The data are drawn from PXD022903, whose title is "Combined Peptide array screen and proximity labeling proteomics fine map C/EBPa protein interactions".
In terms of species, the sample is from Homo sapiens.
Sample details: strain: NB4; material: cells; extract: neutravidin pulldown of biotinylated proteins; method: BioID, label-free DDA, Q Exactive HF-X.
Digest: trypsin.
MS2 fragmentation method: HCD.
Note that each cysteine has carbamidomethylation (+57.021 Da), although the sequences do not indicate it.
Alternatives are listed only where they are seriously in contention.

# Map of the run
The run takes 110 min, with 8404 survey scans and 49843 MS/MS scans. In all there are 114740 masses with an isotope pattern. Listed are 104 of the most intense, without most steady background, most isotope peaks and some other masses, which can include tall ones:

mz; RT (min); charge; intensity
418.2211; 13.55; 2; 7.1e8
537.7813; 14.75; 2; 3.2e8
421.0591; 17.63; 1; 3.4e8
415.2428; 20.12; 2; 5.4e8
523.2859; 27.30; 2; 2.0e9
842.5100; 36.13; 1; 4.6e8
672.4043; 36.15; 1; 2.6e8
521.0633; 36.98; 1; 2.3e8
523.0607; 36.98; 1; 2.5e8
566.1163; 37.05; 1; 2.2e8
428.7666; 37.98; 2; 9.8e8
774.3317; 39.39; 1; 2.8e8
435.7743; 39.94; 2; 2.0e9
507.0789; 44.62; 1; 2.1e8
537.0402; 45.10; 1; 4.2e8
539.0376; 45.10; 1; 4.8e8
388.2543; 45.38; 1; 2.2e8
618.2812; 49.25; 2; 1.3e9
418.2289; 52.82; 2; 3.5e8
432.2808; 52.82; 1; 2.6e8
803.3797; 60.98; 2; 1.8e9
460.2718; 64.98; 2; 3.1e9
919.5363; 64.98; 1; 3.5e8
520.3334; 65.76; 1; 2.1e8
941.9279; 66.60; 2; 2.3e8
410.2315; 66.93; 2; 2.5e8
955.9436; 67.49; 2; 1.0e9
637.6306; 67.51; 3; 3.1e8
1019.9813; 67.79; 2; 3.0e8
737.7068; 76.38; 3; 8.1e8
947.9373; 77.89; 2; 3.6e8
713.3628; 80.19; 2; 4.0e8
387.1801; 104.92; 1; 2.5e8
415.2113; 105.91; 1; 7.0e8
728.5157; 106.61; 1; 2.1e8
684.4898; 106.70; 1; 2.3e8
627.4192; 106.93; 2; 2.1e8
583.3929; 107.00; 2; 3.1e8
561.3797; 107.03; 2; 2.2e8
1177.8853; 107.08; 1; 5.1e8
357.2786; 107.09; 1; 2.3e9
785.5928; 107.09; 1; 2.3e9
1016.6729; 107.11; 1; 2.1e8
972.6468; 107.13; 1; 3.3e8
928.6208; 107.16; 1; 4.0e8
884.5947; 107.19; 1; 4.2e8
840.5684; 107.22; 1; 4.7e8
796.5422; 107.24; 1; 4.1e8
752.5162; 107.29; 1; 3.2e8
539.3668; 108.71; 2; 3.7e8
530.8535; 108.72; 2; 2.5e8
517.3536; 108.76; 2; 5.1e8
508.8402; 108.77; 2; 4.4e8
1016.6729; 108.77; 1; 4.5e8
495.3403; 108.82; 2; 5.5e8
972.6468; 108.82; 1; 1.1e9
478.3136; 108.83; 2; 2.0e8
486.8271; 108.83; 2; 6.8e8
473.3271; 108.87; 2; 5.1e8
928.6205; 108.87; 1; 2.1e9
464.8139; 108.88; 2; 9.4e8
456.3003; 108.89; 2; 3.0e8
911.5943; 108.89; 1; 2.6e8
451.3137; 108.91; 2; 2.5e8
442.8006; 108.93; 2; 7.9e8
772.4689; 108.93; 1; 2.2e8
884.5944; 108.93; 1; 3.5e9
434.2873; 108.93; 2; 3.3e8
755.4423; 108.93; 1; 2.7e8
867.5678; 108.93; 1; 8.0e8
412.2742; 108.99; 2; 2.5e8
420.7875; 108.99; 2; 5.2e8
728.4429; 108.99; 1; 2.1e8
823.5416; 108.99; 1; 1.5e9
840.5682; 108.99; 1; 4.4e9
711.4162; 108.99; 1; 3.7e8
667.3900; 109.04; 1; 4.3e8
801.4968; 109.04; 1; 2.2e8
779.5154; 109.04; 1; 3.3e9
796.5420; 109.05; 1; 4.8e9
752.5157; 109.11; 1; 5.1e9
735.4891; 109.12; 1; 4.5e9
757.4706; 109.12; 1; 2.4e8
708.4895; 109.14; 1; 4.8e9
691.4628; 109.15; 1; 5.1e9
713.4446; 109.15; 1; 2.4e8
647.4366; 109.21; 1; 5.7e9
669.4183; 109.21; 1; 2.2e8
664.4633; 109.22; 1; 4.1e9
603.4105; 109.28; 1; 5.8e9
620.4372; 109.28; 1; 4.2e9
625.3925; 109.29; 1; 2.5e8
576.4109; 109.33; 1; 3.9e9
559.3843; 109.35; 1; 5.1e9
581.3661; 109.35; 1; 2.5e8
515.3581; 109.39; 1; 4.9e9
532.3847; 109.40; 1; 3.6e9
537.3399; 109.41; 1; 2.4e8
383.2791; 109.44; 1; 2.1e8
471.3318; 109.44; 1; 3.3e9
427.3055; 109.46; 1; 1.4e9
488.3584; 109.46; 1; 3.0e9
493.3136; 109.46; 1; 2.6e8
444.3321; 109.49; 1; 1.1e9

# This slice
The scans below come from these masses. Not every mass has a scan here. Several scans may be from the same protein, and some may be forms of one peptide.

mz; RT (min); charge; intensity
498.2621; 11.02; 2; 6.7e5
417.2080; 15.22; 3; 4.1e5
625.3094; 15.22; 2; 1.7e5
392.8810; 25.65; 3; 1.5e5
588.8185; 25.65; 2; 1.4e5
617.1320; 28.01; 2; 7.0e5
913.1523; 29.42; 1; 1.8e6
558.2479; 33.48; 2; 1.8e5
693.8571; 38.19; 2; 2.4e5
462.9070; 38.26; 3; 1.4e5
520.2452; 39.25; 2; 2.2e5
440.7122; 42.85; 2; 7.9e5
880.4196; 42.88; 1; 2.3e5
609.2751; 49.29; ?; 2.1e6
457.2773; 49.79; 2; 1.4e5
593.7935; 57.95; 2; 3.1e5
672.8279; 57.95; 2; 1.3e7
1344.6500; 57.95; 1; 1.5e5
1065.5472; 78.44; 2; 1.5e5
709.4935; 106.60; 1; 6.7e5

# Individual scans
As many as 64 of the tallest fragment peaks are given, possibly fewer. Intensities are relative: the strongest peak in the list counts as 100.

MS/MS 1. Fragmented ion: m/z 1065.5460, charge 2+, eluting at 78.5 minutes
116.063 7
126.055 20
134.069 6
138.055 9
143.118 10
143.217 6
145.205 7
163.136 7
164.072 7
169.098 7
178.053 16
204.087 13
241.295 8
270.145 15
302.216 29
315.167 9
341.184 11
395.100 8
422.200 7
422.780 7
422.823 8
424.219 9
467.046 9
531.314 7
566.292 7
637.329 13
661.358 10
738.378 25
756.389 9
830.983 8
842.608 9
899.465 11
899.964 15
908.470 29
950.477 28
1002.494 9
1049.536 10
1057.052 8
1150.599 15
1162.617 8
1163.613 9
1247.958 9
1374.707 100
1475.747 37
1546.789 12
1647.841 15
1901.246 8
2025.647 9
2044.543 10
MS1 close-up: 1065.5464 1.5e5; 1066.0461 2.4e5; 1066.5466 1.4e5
Peak annotations:
a2: 143.118
int(PA): 169.098
int(PAT): 270.145
b4: 315.167
int(VGSP): 341.184
b7-H2O: 566.292
b8-H2O: 637.329
y6: 661.358
y14++: 738.378
b9: 756.389
y18-H2O++: 899.465
y18-NH3++: 899.964
y18++: 908.470
y9: 950.477
y10: 1049.536
precursor-NH3++: 1057.052
y11: 1162.617
y11 isotope: 1163.613
y13: 1374.707
y14: 1475.747
y15: 1546.789
y16: 1647.841
Suggested sequence: AVGSPATATPDLVSMATTQGVR [90%]
Source protein: E1A-binding protein p400 (EP400, Q96L91)

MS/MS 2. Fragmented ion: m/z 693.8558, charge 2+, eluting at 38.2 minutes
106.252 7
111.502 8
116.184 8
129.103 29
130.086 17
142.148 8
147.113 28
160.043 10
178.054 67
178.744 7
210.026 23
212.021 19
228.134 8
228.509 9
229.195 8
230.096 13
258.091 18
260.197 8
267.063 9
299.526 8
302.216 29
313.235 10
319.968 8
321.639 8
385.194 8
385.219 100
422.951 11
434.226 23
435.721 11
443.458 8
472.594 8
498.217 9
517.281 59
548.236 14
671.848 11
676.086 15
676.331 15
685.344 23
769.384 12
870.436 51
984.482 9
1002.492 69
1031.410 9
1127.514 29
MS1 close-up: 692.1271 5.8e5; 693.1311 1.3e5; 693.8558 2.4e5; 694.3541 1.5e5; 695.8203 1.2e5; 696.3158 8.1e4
Peak annotations:
y1-H2O: 129.103
y1-NH3: 130.086
y1: 147.113
int(PC-CO): 230.096
int(PC): 258.091
y2: 260.197
b7++: 385.194
b3: 385.219
b8++: 435.721
y4: 517.281
precursor-NH3++: 685.344
b7: 769.384
b8: 870.436
y9-H2O: 984.482
y9: 1002.492
b10: 1127.514
Suggested sequence: RLDPSEATPCIK [90%]
Source protein: Isoform Short of Transcription factor COE3 (EBF3, Q9H4W6-2) (or a close relative)

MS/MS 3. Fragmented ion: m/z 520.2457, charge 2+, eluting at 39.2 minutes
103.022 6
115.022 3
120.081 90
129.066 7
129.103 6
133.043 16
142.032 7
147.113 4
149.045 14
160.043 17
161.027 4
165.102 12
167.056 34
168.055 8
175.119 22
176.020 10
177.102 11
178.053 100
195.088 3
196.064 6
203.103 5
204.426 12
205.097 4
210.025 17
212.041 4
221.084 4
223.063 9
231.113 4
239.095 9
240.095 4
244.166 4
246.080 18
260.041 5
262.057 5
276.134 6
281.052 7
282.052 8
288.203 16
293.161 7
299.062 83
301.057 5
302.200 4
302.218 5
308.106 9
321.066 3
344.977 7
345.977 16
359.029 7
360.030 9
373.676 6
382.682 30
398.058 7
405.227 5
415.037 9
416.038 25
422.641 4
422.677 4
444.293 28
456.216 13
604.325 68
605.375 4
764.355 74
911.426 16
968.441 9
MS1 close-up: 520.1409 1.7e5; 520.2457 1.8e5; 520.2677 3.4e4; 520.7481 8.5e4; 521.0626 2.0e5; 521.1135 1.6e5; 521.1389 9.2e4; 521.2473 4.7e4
Peak annotations:
imm F: 120.081
b2: 129.066
imm C(cam): 133.043
y1: 175.119
b3: 276.134
y2: 288.203
y6++: 382.682
y4: 444.293
y7++: 456.216
y5: 604.325
y6: 764.355
y7: 911.426
y8: 968.441
Suggested sequence: AGFCCGVIR [99%]
Source protein: Leucine-rich repeat and WD repeat-containing protein 1 (LRWD1, Q9UFC0)

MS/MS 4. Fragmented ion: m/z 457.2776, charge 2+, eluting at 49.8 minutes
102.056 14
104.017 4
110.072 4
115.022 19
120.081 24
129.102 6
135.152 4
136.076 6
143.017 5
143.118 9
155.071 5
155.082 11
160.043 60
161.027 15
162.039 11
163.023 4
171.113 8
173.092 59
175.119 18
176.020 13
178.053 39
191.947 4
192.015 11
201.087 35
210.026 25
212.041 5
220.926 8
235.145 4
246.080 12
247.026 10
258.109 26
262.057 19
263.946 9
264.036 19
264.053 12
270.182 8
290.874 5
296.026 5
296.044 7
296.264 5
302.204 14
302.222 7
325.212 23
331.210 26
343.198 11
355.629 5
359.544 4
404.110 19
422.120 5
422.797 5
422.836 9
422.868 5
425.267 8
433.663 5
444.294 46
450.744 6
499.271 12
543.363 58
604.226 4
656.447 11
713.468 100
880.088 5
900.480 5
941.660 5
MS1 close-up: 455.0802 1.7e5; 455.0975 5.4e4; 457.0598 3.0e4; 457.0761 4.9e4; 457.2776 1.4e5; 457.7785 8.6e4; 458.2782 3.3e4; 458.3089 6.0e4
Peak annotations:
imm E: 102.056
a2: 173.092
y1: 175.119
b2: 201.087
b3: 258.109
int(GLV): 270.182
y3: 331.210
y4: 444.294
y5: 543.363
y6: 656.447
y7: 713.468
Suggested sequence: AEGLVIGVR [99%]
Source protein: Intermembrane lipid transfer protein VPS13C (VPS13C, Q709C8)

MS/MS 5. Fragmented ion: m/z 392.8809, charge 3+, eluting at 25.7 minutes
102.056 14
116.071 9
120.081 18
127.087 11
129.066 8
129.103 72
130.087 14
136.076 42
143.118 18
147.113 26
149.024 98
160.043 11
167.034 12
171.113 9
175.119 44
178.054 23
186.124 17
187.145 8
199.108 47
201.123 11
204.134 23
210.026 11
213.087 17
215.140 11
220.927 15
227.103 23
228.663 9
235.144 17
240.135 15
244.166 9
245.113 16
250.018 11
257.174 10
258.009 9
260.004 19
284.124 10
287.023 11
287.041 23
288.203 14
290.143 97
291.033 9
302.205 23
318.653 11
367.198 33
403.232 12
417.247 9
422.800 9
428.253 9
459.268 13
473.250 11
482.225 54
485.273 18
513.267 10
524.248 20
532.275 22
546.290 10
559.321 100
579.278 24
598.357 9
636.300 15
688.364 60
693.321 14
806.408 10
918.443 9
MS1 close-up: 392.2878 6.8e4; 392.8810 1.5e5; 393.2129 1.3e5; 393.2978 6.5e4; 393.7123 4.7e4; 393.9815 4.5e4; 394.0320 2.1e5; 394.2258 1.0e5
Peak annotations:
imm E: 102.056
y1-H2O: 129.103
y1-NH3: 130.087
imm Y: 136.076
y1: 147.113
y2-H2O: 186.124
y2: 204.134
y5++: 290.143
y6++: 318.653
y3: 367.198
int(KELG): 428.253
y4: 482.225
y10++: 532.275
y5: 579.278
b6: 598.357
y6: 636.300
y7: 693.321
y8: 806.408
Suggested sequence: IKELGGPDYGK [99%]
Source protein: Pre-mRNA-splicing factor ISY1 homolog (ISY1, Q9ULR0)

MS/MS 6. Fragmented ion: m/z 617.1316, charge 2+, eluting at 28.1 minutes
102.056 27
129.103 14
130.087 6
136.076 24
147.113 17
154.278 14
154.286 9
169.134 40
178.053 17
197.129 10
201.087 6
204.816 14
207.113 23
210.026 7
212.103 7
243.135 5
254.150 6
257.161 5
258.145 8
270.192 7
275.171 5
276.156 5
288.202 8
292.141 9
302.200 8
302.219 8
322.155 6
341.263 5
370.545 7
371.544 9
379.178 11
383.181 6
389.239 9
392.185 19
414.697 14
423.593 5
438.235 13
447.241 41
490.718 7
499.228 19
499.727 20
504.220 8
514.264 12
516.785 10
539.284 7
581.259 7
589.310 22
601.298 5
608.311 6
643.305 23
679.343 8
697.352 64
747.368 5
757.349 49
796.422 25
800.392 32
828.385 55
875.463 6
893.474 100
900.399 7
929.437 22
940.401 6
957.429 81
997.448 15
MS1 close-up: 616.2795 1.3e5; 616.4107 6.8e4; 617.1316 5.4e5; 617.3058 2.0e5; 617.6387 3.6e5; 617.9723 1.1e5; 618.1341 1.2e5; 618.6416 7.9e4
Peak annotations: -
Suggested sequence: unknown

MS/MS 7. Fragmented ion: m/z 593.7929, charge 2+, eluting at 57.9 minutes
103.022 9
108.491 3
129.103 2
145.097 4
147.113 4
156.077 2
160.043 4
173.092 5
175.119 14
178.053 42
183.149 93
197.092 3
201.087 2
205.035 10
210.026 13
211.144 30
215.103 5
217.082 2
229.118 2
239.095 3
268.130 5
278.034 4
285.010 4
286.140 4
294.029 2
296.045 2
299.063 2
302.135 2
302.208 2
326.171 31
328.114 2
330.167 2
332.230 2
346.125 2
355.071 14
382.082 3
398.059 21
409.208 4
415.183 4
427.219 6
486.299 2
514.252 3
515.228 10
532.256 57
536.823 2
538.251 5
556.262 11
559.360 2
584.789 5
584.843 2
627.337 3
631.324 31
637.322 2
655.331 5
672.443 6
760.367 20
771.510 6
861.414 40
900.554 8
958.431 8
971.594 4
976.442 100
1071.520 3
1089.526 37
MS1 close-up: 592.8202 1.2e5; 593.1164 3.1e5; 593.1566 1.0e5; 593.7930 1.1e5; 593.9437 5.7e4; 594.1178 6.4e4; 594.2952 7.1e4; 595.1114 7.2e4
Peak annotations:
y1: 175.119
a2: 183.149
b2: 211.144
int(DT): 217.082
int(LD): 229.118
b3: 326.171
int(DTE-H2O): 328.114
int(LDT): 330.167
int(DTE): 346.125
b4-H2O: 409.208
b4: 427.219
y4-NH3: 515.228
y4: 532.256
b5-H2O: 538.251
b5: 556.262
precursor-H2O++: 584.789
a6: 627.337
y5: 631.324
b6-H2O: 637.322
b6: 655.331
y6: 760.367
y7: 861.414
y8-H2O: 958.431
y8: 976.442
y9-H2O: 1071.520
y9: 1089.526
Suggested sequence: PLDTEVPMER [99%]
Source protein: Pyruvate carboxylase, mitochondrial (PC, P11498)

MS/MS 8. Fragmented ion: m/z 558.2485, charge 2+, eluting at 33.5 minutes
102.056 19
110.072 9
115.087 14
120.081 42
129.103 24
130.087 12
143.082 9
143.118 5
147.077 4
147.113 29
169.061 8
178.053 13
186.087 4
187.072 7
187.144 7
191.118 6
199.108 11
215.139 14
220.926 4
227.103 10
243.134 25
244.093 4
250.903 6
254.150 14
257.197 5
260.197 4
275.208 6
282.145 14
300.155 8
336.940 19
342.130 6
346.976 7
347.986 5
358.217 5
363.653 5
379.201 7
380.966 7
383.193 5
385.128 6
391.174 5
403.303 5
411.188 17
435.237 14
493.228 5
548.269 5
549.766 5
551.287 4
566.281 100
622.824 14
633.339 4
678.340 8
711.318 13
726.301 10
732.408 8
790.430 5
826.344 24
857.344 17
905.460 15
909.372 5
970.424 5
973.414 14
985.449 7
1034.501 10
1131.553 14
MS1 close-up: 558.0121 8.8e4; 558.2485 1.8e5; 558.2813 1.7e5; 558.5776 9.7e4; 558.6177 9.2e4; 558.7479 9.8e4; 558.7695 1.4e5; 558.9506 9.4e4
Peak annotations:
a2: 115.087
imm F: 120.081
y1-H2O: 129.103
y1-NH3: 130.087
b2: 143.082
y1: 147.113
y3: 379.201
y5: 551.287
y6: 711.318
y7: 826.344
y8: 973.414
Suggested sequence: AAFDCTATMK [99%]
Source protein: Pyruvate carboxylase, mitochondrial (PC, P11498)

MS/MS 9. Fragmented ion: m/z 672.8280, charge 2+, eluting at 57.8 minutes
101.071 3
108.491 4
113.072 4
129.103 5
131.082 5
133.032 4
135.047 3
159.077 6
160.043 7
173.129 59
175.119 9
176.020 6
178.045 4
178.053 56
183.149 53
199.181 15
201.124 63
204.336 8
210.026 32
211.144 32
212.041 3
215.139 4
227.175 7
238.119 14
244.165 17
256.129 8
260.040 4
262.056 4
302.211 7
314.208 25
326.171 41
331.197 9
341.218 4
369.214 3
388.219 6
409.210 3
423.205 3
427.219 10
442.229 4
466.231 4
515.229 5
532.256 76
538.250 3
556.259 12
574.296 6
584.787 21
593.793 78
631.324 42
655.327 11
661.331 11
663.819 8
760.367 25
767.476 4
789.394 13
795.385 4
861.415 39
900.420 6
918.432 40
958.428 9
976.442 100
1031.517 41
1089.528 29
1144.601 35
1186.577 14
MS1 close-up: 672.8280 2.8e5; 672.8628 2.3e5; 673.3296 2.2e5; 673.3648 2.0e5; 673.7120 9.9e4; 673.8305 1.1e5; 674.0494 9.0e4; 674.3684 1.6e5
Relative to scan 7, the neutral mass is about 158.07 Da heavier. The two peak together, so the shorter may have broken off the longer in the ion source. Recurring here: that scan's y1, y4, y5, y6, y7, y8 and y9. Shifted by that mass: that scan's b2 to 369.214 (b4 here).
Peak annotations:
a2: 131.082
b2: 159.077
y1: 175.119
int(PL-CO): 183.149
int(PL): 211.144
b3-H2O: 238.119
b3: 256.129
int(PLD): 326.171
a4: 341.218
b4: 369.214
int(TPLD): 427.219
b5-H2O: 466.231
y4-NH3: 515.229
y4: 532.256
int(PLDTE): 556.259
y10-H2O++: 584.787
y10++: 593.793
y5: 631.324
int(PLDTEV): 655.327
precursor-H2O++: 663.819
y6: 760.367
b8-H2O: 795.385
y7: 861.415
y8-H2O: 958.428
y8: 976.442
y9: 1089.528
y10: 1186.577
Suggested sequence: GTPLDTEVPMER [99%]
Source protein: Pyruvate carboxylase, mitochondrial (PC, P11498)
Probably co-isolated: TVIIEQSWGSPK [z=2] - b2 201.124, y2 244.165, b3 314.208, y3 331.197, y4 388.219, y5 574.296, y6 661.331, y7 789.394, y8 918.432, y9 1031.517, y10 1144.601

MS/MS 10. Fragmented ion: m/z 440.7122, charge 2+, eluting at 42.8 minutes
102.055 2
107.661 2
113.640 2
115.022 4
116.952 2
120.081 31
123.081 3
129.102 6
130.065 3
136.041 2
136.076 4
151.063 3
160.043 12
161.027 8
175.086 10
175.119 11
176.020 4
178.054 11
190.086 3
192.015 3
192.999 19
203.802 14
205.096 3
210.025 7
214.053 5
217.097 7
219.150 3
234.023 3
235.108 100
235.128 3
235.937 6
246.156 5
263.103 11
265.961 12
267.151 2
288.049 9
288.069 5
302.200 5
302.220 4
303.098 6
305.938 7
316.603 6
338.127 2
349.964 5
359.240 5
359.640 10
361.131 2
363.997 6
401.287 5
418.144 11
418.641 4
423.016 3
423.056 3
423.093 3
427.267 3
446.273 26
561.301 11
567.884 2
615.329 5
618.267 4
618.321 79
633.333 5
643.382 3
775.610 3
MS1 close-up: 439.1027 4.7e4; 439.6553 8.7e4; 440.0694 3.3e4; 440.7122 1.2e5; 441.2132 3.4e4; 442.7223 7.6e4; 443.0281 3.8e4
Peak annotations:
imm F: 120.081
y1: 175.119
int(FG): 205.096
a2: 235.108
y2: 246.156
b2: 263.103
y3: 359.240
y4: 446.273
y5: 561.301
y6: 618.321
Suggested sequence: DFGDSLAR [99%]
Source protein: Intermembrane lipid transfer protein VPS13C (VPS13C, Q709C8)

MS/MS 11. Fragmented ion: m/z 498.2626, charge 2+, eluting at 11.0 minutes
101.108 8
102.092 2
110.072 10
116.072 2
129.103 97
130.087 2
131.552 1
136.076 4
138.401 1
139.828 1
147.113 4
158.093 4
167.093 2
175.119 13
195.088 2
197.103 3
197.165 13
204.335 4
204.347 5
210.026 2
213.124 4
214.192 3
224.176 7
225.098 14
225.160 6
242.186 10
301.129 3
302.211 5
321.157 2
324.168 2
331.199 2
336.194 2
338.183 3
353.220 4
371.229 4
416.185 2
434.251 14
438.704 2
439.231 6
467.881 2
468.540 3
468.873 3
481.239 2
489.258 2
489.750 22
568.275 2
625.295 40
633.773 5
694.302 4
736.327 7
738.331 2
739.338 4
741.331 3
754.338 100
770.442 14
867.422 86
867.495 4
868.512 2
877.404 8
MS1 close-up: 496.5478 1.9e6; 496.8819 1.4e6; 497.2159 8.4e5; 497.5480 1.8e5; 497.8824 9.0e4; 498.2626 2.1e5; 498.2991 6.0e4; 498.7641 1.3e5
Peak annotations:
a1: 101.108
imm Y: 136.076
y1-NH3: 158.093
y1: 175.119
a2: 214.192
b2-H2O: 224.176
b2-NH3: 225.160
b2: 242.186
y2-NH3: 321.157
y2: 338.183
b3-H2O: 353.220
b3: 371.229
y3: 439.231
precursor-H2O++: 489.258
precursor-NH3++: 489.750
y4: 568.275
y5: 625.295
y6-H2O: 736.327
y6: 754.338
y7: 867.422
Suggested sequence: KLEGETYR [99%]
Source protein: Intermembrane lipid transfer protein VPS13C (VPS13C, Q709C8)

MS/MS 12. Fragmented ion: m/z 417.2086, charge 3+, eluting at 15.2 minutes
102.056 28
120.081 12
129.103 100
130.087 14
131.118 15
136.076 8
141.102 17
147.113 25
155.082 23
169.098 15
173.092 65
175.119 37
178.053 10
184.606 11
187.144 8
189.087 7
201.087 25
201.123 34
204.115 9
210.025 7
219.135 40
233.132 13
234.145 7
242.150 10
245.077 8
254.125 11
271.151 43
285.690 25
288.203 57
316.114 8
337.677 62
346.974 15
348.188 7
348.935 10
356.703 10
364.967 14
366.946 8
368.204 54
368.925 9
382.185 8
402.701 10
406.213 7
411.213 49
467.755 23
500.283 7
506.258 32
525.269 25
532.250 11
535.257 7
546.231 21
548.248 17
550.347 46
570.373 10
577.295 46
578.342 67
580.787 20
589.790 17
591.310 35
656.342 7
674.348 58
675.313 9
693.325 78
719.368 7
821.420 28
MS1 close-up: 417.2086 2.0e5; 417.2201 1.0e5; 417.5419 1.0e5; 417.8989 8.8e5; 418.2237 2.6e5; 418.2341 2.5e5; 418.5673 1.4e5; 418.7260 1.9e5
Peak annotations:
imm E: 102.056
y1-H2O: 129.103
y1-NH3: 130.087
y1: 147.113
a2: 173.092
b2: 201.087
b3: 316.114
y7-NH3++: 402.701
y3: 406.213
y7++: 411.213
y8++: 467.755
y9++: 525.269
y4: 535.257
y10-H2O++: 580.787
y10++: 589.790
y6-H2O: 675.313
y6: 693.325
y7: 821.420
Suggested sequence: AEDIKGTECVK [99%]
Source protein: Zinc finger RNA-binding protein (ZFR, Q96KR1)

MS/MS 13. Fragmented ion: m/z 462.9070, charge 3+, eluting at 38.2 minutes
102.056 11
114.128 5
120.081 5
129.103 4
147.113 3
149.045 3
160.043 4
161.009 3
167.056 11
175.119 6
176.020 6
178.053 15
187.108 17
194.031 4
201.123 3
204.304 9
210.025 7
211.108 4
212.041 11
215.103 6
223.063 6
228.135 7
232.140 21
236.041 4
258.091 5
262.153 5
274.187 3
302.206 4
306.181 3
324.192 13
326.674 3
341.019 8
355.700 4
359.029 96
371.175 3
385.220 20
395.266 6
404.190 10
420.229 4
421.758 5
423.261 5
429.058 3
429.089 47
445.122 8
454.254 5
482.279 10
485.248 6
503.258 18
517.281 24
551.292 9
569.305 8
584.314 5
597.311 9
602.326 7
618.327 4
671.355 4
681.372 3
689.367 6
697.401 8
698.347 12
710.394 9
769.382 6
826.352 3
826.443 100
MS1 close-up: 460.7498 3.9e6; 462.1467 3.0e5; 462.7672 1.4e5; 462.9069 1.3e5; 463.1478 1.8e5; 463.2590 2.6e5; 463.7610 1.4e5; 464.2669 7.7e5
The same neutral mass as scan 2, at another charge and at about the same time. Shared peaks include that scan's b3, b7, y1 and y4.
Peak annotations:
imm E: 102.056
y1-H2O: 129.103
y1: 147.113
b3: 385.220
y3: 420.229
y4: 517.281
b5-H2O: 551.292
b5: 569.305
y5: 618.327
y6-H2O: 671.355
y6: 689.367
b6: 698.347
b7: 769.382
Suggested sequence: RLDPSEATPCIK [99%]
Source protein: Isoform Short of Transcription factor COE3 (EBF3, Q9H4W6-2) (or a close relative)

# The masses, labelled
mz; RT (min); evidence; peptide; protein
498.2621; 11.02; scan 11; KLEGETYR; VPS13C
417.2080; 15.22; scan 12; AEDIKGTECVK; ZFR
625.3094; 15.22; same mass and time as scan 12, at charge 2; AEDIKGTECVK; ZFR
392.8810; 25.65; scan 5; IKELGGPDYGK; ISY1
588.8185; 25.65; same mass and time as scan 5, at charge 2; IKELGGPDYGK; ISY1
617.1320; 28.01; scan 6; unknown; -
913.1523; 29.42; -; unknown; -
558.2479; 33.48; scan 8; AAFDCTATMK; PC
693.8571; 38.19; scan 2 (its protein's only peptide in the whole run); RLDPSEATPCIK; EBF3 (or a close relative) (rests on one peptide)
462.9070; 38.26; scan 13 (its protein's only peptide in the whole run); RLDPSEATPCIK; EBF3 (or a close relative) (rests on one peptide)
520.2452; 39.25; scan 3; AGFCCGVIR; LRWD1
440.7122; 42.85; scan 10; DFGDSLAR; VPS13C
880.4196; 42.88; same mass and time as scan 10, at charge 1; DFGDSLAR; VPS13C
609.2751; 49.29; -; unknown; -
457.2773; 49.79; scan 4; AEGLVIGVR; VPS13C
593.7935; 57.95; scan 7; PLDTEVPMER; PC
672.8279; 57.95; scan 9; GTPLDTEVPMER; PC
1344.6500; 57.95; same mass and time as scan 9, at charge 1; GTPLDTEVPMER; PC
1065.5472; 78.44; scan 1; AVGSPATATPDLVSMATTQGVR; EP400
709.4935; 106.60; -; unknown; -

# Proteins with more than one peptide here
- Scans 4, 10 and 11: 3 peptides of Intermembrane lipid transfer protein VPS13C (VPS13C, Q709C8). These scans cover residues 3456-3464, 3512-3519 and 3626-3633 of its 3753 residues.
- Scans 7, 8 and 9: 3 peptides of Pyruvate carboxylase, mitochondrial (PC, P11498). These scans cover residues 819-830 and 846-855 of its 1178 residues.